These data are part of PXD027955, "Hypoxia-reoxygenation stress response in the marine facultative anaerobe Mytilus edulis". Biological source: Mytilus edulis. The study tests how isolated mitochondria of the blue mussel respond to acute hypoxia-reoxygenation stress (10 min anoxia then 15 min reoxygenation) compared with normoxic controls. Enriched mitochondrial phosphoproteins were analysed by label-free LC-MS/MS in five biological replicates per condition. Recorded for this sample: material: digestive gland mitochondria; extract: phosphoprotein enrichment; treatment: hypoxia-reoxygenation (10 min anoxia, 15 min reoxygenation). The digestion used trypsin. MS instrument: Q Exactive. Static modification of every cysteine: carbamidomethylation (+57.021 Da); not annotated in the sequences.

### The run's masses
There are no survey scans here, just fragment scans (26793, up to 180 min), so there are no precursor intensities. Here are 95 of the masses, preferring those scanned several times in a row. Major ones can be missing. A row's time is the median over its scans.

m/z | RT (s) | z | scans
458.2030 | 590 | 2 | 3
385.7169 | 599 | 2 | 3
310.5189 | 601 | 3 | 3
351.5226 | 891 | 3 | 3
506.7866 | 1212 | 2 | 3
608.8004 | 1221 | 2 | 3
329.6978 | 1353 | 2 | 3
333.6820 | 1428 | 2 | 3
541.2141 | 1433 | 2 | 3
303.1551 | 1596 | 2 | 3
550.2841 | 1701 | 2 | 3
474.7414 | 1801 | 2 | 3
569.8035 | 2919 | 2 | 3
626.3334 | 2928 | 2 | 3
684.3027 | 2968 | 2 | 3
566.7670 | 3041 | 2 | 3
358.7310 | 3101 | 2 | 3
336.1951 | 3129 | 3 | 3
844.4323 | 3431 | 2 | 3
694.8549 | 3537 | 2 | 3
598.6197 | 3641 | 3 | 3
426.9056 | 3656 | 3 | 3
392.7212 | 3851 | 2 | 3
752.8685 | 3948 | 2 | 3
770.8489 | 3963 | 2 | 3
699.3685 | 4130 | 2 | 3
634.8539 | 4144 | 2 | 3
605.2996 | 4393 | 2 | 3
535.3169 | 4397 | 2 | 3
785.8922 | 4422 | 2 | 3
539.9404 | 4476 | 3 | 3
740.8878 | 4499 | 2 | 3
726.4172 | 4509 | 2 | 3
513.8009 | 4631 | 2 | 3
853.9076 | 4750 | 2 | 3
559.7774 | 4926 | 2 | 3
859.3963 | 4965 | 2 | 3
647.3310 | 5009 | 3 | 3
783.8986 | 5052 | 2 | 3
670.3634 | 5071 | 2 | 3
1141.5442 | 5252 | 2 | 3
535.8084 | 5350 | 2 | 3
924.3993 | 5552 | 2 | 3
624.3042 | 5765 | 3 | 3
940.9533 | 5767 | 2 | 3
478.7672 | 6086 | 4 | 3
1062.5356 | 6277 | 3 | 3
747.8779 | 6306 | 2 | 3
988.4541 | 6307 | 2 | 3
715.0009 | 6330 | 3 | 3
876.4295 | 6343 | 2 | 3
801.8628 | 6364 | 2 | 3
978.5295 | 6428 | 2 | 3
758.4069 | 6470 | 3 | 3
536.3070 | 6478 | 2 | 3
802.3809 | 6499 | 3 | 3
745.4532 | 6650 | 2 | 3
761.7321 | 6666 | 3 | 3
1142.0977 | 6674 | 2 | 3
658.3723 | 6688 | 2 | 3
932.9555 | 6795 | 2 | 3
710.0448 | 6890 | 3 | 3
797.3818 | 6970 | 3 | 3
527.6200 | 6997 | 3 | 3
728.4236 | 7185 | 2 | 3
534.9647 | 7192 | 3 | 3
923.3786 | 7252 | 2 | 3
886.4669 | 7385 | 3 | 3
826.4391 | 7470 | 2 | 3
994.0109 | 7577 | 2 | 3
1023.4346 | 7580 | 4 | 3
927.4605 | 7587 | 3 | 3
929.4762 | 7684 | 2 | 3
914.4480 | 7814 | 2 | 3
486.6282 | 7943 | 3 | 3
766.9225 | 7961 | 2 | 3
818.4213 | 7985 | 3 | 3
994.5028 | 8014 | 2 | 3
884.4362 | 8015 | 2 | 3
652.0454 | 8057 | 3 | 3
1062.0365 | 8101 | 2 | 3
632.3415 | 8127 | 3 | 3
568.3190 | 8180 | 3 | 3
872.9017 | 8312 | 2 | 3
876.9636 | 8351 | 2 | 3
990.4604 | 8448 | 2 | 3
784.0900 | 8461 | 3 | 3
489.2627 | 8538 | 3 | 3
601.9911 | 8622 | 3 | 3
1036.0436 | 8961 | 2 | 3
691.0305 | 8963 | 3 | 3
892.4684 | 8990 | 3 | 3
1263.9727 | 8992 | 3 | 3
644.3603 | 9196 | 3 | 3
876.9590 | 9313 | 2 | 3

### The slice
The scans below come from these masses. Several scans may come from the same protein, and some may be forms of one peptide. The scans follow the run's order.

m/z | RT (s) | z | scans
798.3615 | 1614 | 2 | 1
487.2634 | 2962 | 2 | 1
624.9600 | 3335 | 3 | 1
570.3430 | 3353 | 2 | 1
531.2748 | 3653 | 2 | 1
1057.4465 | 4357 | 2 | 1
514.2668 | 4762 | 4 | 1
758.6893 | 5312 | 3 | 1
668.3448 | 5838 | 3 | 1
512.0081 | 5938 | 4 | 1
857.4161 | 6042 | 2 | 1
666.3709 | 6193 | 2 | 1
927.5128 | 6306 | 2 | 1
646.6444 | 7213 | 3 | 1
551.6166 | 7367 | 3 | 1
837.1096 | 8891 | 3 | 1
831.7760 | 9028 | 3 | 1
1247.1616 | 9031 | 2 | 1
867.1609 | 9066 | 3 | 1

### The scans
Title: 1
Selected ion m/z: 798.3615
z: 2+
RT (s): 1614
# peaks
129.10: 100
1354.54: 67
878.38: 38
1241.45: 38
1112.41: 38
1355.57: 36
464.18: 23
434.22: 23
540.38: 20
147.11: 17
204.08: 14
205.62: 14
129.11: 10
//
Peak assignments:
129.10,y1-H2O
147.11,y1
434.22,y4
1112.41,y10
1241.45,y11
1354.54,y12
Hits:
  KLIEDCNSSDDTAK (90%)
Source protein: ubiquitinyl hydrolase 1 (MEDL_16829, A0A8S3R4V8)

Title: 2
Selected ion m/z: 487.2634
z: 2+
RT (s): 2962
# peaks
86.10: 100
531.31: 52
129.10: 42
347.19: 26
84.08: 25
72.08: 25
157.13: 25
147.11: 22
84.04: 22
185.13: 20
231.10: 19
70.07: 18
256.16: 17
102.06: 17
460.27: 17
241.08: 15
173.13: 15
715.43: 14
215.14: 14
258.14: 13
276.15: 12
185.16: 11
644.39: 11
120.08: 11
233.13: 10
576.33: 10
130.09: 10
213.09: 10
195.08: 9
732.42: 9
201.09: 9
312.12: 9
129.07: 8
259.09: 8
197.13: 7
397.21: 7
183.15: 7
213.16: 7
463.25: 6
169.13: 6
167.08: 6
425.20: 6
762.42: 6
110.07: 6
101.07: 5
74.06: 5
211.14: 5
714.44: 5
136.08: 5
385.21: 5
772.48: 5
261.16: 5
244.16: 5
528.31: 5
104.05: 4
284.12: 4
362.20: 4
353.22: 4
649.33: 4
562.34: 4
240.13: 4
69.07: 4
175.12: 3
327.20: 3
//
Peak assignments:
84.04,immonium E-H2O
84.08,immonium K-NH3
86.10,immonium L/I
102.06,a1
129.10,y1-H2O
130.09,y1-NH3
147.11,y1
157.13,AI-CO internal
185.13,AI internal
201.09,EA internal
231.10,a2
241.08,b2-H2O
256.16,AIA internal
258.14,y2-H2O
259.09,b2
276.15,y2
312.12,b3-H2O
347.19,y3
385.21,EAIA internal
425.20,b4-H2O
460.27,y4
531.31,y5
644.39,y6
715.43,y7
Hits:
  EEAIALAEK (99%)
Source protein: EEF2 (MEDL_35982, A0A8S3SWV3)

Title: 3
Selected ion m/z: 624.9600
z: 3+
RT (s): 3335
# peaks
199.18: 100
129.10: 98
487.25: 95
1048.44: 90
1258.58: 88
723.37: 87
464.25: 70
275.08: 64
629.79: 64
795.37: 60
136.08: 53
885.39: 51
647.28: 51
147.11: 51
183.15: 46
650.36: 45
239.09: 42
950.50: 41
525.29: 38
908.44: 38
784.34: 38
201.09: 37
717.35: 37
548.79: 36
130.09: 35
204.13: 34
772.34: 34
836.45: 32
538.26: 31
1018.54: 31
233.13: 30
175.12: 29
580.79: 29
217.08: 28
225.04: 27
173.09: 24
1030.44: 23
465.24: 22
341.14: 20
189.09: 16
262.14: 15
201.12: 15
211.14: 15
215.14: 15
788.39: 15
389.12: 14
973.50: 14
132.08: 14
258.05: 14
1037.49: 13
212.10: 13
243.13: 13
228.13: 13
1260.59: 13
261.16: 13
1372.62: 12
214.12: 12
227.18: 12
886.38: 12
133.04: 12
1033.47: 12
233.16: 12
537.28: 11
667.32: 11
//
Peak assignments:
129.10,y1-H2O
130.09,y1-NH3
133.04,immonium C(cam)
136.08,immonium Y
147.11,y1
199.18,a2
227.18,b2
262.14,y2
341.14,PQD internal
389.12,NCN internal
487.25,y4
629.79,y10 2+
647.28,y5
772.34,PIYTHC internal
784.34,y6
885.39,y7
1030.44,y8-H2O
1048.44,y8
1258.58,y10
1372.62,y11
Hits:
  LLNCNPIYTHCPQDK (99%)
Source protein: ubiquitinyl hydrolase 1 (MEDL_16829, A0A8S3R4V8)

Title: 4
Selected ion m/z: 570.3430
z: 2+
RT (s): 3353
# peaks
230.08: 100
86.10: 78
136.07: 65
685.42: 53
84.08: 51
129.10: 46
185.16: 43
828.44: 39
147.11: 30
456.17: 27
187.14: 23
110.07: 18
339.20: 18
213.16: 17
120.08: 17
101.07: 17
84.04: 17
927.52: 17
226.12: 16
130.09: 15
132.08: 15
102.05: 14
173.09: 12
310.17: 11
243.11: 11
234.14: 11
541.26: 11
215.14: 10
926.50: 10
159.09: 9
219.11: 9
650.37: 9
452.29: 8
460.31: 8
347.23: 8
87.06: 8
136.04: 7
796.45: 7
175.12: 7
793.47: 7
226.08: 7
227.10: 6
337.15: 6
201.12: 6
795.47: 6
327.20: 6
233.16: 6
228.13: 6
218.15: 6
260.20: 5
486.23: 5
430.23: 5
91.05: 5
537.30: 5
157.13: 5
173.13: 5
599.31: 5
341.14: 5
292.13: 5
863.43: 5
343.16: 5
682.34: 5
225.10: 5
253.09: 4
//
Peak assignments:
84.04,immonium Q-NH3
84.08,immonium K-NH3
86.10,immonium L/I
87.06,immonium N
101.07,immonium Q
129.10,y1-H2O
130.09,y1-NH3
147.11,y1
185.16,a2
213.16,b2
234.14,y2
310.17,b3-NH3
327.20,b3
339.20,PQI internal
347.23,y3
452.29,PQIL internal
460.31,y4
685.42,y6
795.47,y7-H2O
796.45,y7-NH3
927.52,y8
Hits:
  VLNQPQILSK (99%)
Source protein: ubiquitinyl hydrolase 1 (MEDL_16829, A0A8S3R4V8)

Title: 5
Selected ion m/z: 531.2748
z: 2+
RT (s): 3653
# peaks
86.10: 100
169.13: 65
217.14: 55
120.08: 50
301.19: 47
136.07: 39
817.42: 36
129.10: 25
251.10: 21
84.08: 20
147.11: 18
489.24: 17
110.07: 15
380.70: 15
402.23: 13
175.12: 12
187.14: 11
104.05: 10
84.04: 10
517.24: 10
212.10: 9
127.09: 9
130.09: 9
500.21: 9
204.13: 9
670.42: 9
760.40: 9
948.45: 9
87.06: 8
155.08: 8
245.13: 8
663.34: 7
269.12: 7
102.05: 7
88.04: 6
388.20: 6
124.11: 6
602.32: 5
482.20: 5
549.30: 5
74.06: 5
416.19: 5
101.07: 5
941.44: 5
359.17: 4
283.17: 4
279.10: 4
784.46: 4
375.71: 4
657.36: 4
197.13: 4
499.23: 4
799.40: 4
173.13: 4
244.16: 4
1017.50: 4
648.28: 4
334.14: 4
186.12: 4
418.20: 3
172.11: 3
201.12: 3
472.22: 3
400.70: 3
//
Peak assignments:
74.06,immonium T
84.08,immonium K-NH3
86.10,immonium L/I
87.06,immonium N
104.05,immonium M
120.08,immonium F
127.09,GP-CO internal
129.10,y1-H2O
130.09,y1-NH3
147.11,y1
155.08,GP internal
186.12,y2-H2O
204.13,y2
212.10,PN internal
217.14,a2
245.13,b2
269.12,GPN internal
283.17,y3-H2O
301.19,y3
359.17,PNF internal
380.70,y7 2+
400.70,y8-NH3 2+
402.23,y4
416.19,GPNF internal
549.30,y5
663.34,y6
760.40,y7
799.40,y8-H2O
817.42,y8
948.45,y9
Hits:
  IMGPNFTPGK (99%)
Source protein: EEF2 (MEDL_35982, A0A8S3SWV3)
Another precursor seems to contribute: FADYNKETHPNGFLANER (4+, m/z 531.50): y1 175.12, b3 334.14, y3 418.20, y4 489.24, y5 602.32, y9 1017.50

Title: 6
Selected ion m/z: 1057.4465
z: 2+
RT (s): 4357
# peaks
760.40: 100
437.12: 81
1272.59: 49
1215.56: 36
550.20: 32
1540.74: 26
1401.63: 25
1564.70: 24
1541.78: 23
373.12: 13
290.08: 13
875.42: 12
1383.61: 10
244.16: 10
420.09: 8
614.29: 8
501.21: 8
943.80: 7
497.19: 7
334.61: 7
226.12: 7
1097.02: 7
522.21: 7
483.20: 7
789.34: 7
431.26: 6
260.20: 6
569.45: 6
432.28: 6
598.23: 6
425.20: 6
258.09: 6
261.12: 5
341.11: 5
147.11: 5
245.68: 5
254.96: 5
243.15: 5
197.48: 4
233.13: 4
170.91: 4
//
Peak assignments:
147.11,y1
226.12,PQ internal
233.13,M(+15.99)L-CO internal
258.09,PC internal
260.20,y2
261.12,M(+15.99)L internal
290.08,b2
373.12,b3-CH4SO
432.28,y4
437.12,b3
501.21,PCATA internal
522.21,a4
550.20,b4
614.29,PCATAI internal
760.40,y7
875.42,y8
1215.56,y11
1272.59,y12
1383.61,y13-H2O
1401.63,y13
1564.70,y14
Hits:
  CEM(+15.99)LYEGPQDDPCATAIK (99%)
Source protein: EEF2 (MEDL_35982, A0A8S3SWV3)

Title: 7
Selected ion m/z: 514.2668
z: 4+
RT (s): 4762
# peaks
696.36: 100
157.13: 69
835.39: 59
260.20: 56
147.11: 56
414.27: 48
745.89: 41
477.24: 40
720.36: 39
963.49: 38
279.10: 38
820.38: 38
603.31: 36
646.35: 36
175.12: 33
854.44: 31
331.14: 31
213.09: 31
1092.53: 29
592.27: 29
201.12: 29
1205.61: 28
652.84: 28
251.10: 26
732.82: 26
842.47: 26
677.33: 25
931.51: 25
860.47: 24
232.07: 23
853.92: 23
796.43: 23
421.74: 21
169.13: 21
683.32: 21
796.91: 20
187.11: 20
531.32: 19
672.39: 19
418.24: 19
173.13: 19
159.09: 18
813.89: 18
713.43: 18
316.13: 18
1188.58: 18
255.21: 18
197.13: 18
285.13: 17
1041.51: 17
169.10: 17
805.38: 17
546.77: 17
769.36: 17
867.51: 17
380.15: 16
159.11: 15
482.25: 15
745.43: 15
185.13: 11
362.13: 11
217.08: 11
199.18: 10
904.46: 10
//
Peak assignments:
157.13,a2
175.12,y1
185.13,b2
362.13,YDT-H2O internal
380.15,YDT internal
477.24,y4
482.25,y8 2+
546.77,y9 2+
592.27,y5
603.31,y10 2+
652.84,y11 2+
696.36,y12 2+
720.36,y6
745.89,y13 2+
835.39,y7
853.92,y15 2+
1092.53,y9
1188.58,y10-NH3
1205.61,y10
Hits:
  ALYDTVSVLEKDKDSTNR (99%)
Source protein: ubiquitinyl hydrolase 1 (MEDL_16829, A0A8S3R4V8)

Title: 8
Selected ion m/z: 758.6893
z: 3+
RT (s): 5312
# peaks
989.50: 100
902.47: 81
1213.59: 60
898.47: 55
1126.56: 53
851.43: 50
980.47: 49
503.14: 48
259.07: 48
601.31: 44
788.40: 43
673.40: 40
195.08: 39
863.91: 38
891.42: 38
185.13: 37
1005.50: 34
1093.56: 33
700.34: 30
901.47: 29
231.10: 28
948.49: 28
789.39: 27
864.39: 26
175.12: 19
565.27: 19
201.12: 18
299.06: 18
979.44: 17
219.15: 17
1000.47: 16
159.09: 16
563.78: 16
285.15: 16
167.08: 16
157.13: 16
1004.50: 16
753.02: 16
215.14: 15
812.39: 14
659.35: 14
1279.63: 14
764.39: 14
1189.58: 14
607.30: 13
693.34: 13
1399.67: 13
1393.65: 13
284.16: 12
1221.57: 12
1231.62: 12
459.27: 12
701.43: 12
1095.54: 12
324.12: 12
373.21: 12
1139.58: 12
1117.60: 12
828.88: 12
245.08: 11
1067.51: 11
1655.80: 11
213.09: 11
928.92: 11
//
Peak assignments:
159.09,immonium W
175.12,y1
259.07,b2-NH3
285.15,GQV internal
459.27,y4
503.14,b4-NH3
563.78,y10 2+
607.30,y11 2+
673.40,y6
700.34,y12 2+
753.02,precursor-NH3 3+
812.39,y14-H2O 2+
902.47,y8
989.50,y9
1126.56,y10
1213.59,y11
1399.67,y12
Hits:
  QM(+15.99)EDIEIWSHSNDTIGQVR (90%)
Source protein: ubiquitinyl hydrolase 1 (MEDL_16829, A0A8S3R4V8)

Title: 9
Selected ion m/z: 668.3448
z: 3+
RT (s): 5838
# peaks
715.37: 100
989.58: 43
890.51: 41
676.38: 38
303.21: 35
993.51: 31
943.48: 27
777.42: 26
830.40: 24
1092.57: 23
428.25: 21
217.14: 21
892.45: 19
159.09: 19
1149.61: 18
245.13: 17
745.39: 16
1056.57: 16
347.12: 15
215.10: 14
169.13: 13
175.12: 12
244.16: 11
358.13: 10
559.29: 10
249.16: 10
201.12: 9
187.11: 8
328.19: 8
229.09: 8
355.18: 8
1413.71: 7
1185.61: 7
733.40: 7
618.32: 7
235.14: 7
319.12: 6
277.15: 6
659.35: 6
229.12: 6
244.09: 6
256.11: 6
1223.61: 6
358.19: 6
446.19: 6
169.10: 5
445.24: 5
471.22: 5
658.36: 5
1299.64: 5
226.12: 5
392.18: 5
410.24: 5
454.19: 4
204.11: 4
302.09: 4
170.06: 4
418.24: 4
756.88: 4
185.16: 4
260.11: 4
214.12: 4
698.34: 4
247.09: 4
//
Peak assignments:
175.12,y1
187.11,a2
215.10,b2
303.21,y2
328.19,b3
358.13,NNE internal
358.19,y6 2+
392.18,DLY internal
418.24,y3
471.22,NNEL internal
618.32,y5
715.37,y6
756.88,y13 2+
830.40,y7
943.48,y8
1056.57,y9
1185.61,y10
1299.64,y11
Hits:
  VDLYVNNELLDPAEDKR (90%)
Source protein: ubiquitinyl hydrolase 1 (MEDL_16829, A0A8S3R4V8)
Another precursor seems to contribute: IMVTFSVMPSPK (2+, m/z 668.85): y2 244.16, b2 245.13, y4 428.25, b4 445.24, y5 559.29, y6 658.36, y7 745.39, y8 892.45, y9 993.51, y10 1092.57, y11 1223.61

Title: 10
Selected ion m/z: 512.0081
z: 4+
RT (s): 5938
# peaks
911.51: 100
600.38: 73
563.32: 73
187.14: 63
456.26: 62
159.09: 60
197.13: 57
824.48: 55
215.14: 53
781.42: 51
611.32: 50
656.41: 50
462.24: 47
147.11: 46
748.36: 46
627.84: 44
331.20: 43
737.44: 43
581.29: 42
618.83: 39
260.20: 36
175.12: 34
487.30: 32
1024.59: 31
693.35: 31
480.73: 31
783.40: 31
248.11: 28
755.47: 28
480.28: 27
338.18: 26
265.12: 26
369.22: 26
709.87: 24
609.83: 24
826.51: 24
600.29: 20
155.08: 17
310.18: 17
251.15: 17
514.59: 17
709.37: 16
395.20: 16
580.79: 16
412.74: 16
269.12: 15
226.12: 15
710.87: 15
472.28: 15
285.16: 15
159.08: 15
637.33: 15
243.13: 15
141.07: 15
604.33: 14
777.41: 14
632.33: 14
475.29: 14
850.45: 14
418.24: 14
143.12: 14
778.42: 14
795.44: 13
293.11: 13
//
Peak assignments:
147.11,y1
155.08,b2
159.09,immonium W
226.12,b3
331.20,y3
338.18,SHL internal
369.22,y6 2+
412.74,y7 2+
456.26,y8 2+
487.30,y4
563.32,y10 2+
600.38,y5
618.83,y11-H2O 2+
627.84,y11 2+
709.37,y12 2+
709.87,y12 2+ isotope
737.44,y6
824.48,y7
911.51,y8
1024.59,y9
Hits:
  GPASEWYETLSSHLRPSK (99%)
Source protein: ubiquitinyl hydrolase 1 (MEDL_16829, A0A8S3R4V8)

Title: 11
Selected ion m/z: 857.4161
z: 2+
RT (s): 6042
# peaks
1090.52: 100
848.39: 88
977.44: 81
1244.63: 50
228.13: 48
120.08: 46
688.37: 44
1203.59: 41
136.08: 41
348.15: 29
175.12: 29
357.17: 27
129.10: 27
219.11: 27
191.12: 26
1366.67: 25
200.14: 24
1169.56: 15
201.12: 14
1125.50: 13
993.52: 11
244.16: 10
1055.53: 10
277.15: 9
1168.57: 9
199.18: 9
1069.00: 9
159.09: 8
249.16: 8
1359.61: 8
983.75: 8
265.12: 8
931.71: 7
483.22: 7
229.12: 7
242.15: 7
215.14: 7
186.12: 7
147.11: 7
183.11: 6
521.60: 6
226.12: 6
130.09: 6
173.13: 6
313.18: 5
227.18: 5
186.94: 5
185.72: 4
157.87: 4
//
Peak assignments:
120.08,immonium F
136.08,immonium Y
175.12,y1
191.12,a2
199.18,LL-CO internal
201.12,EV-CO internal
219.11,b2
227.18,LL internal
229.12,EV internal
249.16,YL-CO internal
277.15,YL internal
348.15,b3
688.37,y6
848.39,y7
977.44,y8
1090.52,y9
1203.59,y10
1366.67,y11
Hits:
  FAEYLLECPTSEVR (90%)
Source protein: ubiquitinyl hydrolase 1 (MEDL_16829, A0A8S3R4V8)

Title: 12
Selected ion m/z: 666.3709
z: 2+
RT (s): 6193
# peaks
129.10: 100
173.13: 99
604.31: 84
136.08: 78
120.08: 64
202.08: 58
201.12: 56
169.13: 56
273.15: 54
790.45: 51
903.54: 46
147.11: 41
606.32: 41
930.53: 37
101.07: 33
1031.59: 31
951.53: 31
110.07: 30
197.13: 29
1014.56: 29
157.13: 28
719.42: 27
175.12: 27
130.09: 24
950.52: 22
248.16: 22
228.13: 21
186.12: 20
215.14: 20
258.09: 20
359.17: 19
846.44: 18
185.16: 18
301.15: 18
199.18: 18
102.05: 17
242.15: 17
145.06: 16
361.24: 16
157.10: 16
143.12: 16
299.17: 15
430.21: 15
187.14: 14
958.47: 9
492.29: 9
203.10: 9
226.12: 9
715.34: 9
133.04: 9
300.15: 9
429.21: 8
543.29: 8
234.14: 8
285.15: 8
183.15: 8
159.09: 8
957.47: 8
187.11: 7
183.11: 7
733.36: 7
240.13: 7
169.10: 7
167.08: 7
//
Peak assignments:
101.07,immonium Q
129.10,y1-H2O
130.09,y1-NH3
145.06,b2
147.11,y1
202.08,b3
248.16,y2
273.15,a4
285.15,GVQ internal
299.17,ALN internal
301.15,b4
359.17,LNM internal
361.24,y3
429.21,b5
430.21,ALNM internal
492.29,y4
606.32,y5
719.42,y6
790.45,y7
903.54,y8
1014.56,y9-NH3
1031.59,y9
Hits:
  SGGVQLALNMLTK (99%)
Source protein: ubiquitinyl hydrolase 1 (MEDL_16829, A0A8S3R4V8)

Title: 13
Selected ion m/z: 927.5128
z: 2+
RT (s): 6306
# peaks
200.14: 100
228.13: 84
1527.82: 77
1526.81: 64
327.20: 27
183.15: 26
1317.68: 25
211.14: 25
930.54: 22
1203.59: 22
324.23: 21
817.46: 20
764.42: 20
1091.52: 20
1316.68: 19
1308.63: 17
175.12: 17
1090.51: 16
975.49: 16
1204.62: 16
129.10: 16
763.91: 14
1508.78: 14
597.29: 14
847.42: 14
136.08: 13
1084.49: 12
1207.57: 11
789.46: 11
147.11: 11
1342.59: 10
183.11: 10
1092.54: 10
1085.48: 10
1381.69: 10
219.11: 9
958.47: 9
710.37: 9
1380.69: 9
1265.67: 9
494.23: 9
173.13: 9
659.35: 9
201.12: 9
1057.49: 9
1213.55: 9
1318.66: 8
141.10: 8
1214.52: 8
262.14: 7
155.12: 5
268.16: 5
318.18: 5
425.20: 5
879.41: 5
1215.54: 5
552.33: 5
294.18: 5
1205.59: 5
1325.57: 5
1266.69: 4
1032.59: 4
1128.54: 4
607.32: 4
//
Peak assignments: no ion series assigned
Hits: no reliable match

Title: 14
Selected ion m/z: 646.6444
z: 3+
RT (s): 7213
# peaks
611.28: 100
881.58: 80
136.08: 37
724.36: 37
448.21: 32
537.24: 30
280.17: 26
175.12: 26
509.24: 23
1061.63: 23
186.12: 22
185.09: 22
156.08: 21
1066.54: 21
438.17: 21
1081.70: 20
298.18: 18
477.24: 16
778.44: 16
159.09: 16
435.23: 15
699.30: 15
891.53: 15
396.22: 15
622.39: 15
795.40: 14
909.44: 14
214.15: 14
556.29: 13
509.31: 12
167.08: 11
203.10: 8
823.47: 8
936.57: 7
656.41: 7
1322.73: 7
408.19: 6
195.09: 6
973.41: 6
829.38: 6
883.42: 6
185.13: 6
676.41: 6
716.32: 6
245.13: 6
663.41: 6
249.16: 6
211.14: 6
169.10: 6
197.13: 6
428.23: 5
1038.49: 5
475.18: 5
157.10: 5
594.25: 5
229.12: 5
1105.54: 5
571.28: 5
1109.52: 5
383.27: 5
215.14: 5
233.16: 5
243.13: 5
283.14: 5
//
Peak assignments:
136.08,immonium Y
159.09,immonium W
175.12,y1
214.15,a2
428.23,b3
448.21,y4
475.18,WQC internal
556.29,b4
594.25,y5-NH3
611.28,y5
699.30,b5-NH3
716.32,b5
724.36,y6
795.40,y7
883.42,b7-NH3
909.44,y8
1038.49,y9
1109.52,y10
Hits:
  QIWQCLAENAIYGTDR (99%)
Source protein: ubiquitinyl hydrolase 1 (MEDL_16829, A0A8S3R4V8)

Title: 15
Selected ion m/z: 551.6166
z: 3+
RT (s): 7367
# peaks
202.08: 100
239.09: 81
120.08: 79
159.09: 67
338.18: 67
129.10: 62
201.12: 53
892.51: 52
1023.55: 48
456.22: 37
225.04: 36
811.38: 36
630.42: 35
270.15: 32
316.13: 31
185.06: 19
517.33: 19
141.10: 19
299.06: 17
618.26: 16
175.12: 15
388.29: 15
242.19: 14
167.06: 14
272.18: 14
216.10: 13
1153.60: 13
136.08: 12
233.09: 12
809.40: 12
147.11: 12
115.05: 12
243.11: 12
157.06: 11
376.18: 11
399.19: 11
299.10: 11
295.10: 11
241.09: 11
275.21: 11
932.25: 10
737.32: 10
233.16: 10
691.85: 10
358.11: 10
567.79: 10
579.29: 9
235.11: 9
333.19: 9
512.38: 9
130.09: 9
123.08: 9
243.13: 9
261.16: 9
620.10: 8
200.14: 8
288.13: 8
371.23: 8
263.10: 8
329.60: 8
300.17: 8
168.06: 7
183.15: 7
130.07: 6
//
Peak assignments:
120.08,immonium F
129.10,y1-H2O
130.09,y1-NH3
147.11,y1
159.09,immonium W
185.06,b2-NH3
202.08,b2
275.21,y2
371.23,ELK internal
376.18,DFL internal
388.29,y3
517.33,y4
567.79,y9-H2O 2+
630.42,y5
892.51,y7
1023.55,y8
Hits:
  SNIWEMDFLELKK (99%)
Source protein: Large ribosomal subunit protein uL30m (MEDL_17889, A0A8S3R8B4)

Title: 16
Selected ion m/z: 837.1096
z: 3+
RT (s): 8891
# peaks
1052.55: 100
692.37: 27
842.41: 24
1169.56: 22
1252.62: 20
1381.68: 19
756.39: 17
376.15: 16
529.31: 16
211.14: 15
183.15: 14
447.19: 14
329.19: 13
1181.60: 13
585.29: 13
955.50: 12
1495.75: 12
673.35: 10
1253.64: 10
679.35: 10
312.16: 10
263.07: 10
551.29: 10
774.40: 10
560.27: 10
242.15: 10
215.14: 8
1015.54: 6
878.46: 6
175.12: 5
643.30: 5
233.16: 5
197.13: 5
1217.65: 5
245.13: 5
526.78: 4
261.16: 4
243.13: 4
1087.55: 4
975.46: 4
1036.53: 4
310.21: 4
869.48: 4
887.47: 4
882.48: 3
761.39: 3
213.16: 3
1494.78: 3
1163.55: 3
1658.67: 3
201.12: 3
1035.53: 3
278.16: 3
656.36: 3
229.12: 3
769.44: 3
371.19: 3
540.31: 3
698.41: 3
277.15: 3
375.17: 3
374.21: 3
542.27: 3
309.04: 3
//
Peak assignments:
175.12,y1
183.15,PL-CO internal
197.13,LT-H2O internal
201.12,DL-CO internal
211.14,PL internal
215.14,LT internal
229.12,DL internal
242.15,LQ internal
243.13,IE internal
263.07,b2
277.15,LY internal
371.19,QIE internal
374.21,PLY internal
376.15,b3
447.19,b4
526.78,y8 2+
542.27,b5-H2O
551.29,y4
560.27,b5
673.35,b6
679.35,y5
756.39,b7-H2O
774.40,b7
842.41,y6
869.48,b8-H2O
955.50,y7
1015.54,b9
1035.53,y8-NH3
1036.53,y8-NH3 isotope
1052.55,y8
1181.60,y9
1252.62,y10
1381.68,y11
1494.78,y12
Hits:
  M(+15.99)DLALLTLQIEAEPLYQTFQR (99%)
Source protein: EEF2 (MEDL_35982, A0A8S3SWV3)

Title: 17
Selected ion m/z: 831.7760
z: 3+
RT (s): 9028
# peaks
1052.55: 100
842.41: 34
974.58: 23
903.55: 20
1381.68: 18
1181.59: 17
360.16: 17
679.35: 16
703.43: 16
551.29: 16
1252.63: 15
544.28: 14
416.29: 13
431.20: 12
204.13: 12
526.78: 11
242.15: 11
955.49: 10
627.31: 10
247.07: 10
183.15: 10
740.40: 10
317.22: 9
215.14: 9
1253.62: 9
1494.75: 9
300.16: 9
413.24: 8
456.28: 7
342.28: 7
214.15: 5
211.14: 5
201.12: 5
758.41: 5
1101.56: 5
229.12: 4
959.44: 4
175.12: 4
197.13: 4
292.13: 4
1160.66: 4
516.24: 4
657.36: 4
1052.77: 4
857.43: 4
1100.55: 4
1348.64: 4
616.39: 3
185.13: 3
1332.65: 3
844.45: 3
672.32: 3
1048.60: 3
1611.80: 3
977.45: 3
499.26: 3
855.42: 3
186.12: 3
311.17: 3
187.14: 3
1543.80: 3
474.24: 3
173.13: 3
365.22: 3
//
Against scan 16, this peptide measures about 16.00 Da lighter. Recurring here: scan 16's y6, y7, y8, y8 2+, y9, y10, y11 and y12. Moved by the same mass: that scan's b2 to 247.07, b3 to 360.16, b4 to 431.20, b5 to 544.28, b6 to 657.36.
Peak assignments:
175.12,y1
183.15,PL-CO internal
185.13,LA internal
187.14,LT-CO internal
197.13,LT-H2O internal
201.12,DL-CO internal
211.14,PL internal
214.15,LQ-CO internal
215.14,LT internal
229.12,DL internal
242.15,LQ internal
247.07,b2
292.13,YQ internal
300.16,DLA internal
360.16,b3
413.24,DLAL internal
431.20,b4
526.78,y8 2+
544.28,b5
551.29,y4
657.36,b6
679.35,y5
740.40,b7-H2O
758.41,b7
842.41,y6
955.49,y7
1052.55,y8
1181.59,y9
1252.63,y10
1381.68,y11
1494.75,y12
Hits:
  MDLALLTLQIEAEPLYQTFQR (99%)
Source protein: EEF2 (MEDL_35982, A0A8S3SWV3)

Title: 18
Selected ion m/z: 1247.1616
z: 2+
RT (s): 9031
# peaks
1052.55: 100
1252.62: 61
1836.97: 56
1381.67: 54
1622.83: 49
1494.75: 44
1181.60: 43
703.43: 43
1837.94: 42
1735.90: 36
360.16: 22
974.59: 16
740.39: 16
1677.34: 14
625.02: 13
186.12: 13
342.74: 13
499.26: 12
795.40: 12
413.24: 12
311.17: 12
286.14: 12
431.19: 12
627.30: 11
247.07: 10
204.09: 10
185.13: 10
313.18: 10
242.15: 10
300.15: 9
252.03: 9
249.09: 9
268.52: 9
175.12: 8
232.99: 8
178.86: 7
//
The same neutral mass as scan 17, at another charge and at about the same time. Shared peaks include scan 17's b3, b4, y1, y8, y9, y10, y11 and y12.
Peak assignments:
175.12,y1
185.13,LA internal
242.15,LQ internal
247.07,b2
300.15,DLA internal
360.16,b3
431.19,b4
740.39,b7-H2O
1052.55,y8
1181.60,y9
1252.62,y10
1381.67,y11
1494.75,y12
1622.83,y13
1735.90,y14
1836.97,y15
Hits:
  MDLALLTLQIEAEPLYQTFQR (99%)
Source protein: EEF2 (MEDL_35982, A0A8S3SWV3)

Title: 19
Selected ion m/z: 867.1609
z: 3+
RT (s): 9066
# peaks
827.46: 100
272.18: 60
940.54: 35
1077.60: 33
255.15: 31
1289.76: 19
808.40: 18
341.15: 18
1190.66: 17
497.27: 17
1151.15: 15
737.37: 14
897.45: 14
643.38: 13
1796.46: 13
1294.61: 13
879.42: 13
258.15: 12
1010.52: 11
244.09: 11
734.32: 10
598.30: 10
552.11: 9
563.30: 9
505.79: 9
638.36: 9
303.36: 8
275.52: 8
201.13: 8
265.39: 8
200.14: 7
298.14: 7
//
Peak assignments:
201.13,VT internal
244.09,AGD internal
258.15,y2-NH3
272.18,a2
341.15,PAGD internal
497.27,PVTAQ internal
643.38,y6
827.46,y8
940.54,y9
1077.60,y10
1289.76,y12
Hits:
  WLPAGDALLQMIVIHLPSPVTAQK via the M+1 peak (60%)
Source protein: EEF2 (MEDL_35982, A0A8S3SWV3), if the peptide is right

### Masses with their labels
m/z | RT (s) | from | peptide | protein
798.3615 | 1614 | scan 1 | KLIEDCNSSDDTAK | ubiquitinyl hydrolase 1 (A0A8S3R4V8)
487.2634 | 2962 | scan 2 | EEAIALAEK | EEF2 (A0A8S3SWV3)
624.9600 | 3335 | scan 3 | LLNCNPIYTHCPQDK | ubiquitinyl hydrolase 1 (A0A8S3R4V8)
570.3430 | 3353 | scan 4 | VLNQPQILSK | ubiquitinyl hydrolase 1 (A0A8S3R4V8)
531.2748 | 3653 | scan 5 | IMGPNFTPGK | EEF2 (A0A8S3SWV3)
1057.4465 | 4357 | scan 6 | CEM(+15.99)LYEGPQDDPCATAIK | EEF2 (A0A8S3SWV3)
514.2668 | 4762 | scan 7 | ALYDTVSVLEKDKDSTNR | ubiquitinyl hydrolase 1 (A0A8S3R4V8)
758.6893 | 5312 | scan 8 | QM(+15.99)EDIEIWSHSNDTIGQVR | ubiquitinyl hydrolase 1 (A0A8S3R4V8)
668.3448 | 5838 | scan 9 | VDLYVNNELLDPAEDKR | ubiquitinyl hydrolase 1 (A0A8S3R4V8)
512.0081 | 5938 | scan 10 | GPASEWYETLSSHLRPSK | ubiquitinyl hydrolase 1 (A0A8S3R4V8)
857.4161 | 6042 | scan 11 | FAEYLLECPTSEVR | ubiquitinyl hydrolase 1 (A0A8S3R4V8)
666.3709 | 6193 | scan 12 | SGGVQLALNMLTK | ubiquitinyl hydrolase 1 (A0A8S3R4V8)
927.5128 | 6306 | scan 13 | not assigned | -
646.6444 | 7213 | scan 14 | QIWQCLAENAIYGTDR | ubiquitinyl hydrolase 1 (A0A8S3R4V8)
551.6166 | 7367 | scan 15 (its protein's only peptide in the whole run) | SNIWEMDFLELKK | Large ribosomal subunit protein uL30m (A0A8S3R8B4) (rests on one peptide)
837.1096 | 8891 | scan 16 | M(+15.99)DLALLTLQIEAEPLYQTFQR | EEF2 (A0A8S3SWV3)
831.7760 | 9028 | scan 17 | MDLALLTLQIEAEPLYQTFQR | EEF2 (A0A8S3SWV3)
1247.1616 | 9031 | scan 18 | MDLALLTLQIEAEPLYQTFQR | EEF2 (A0A8S3SWV3)
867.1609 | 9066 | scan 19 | WLPAGDALLQMIVIHLPSPVTAQK via the M+1 peak (uncertain) | EEF2 (A0A8S3SWV3), if the peptide is right

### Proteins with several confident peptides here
- Scans 1, 3, 4, 7, 8, 9, 10, 11, 12 and 14: 10 peptides of ubiquitinyl hydrolase 1 (MEDL_16829, A0A8S3R4V8). These scans cover residues 683-698, 830-847, 903-921, 936-952, 1119-1131, 1689-1698, 1989-2003, 2036-2053, 2071-2084 and 2270-2283 of its 2565 residues.
- Scans 2, 5, 6, 16, 17 and 18: 4 peptides of EEF2 (MEDL_35982, A0A8S3SWV3). These scans cover residues 141-161, 272-280, 331-348 and 391-400 of its 533 residues. Scan 19 may belong here too.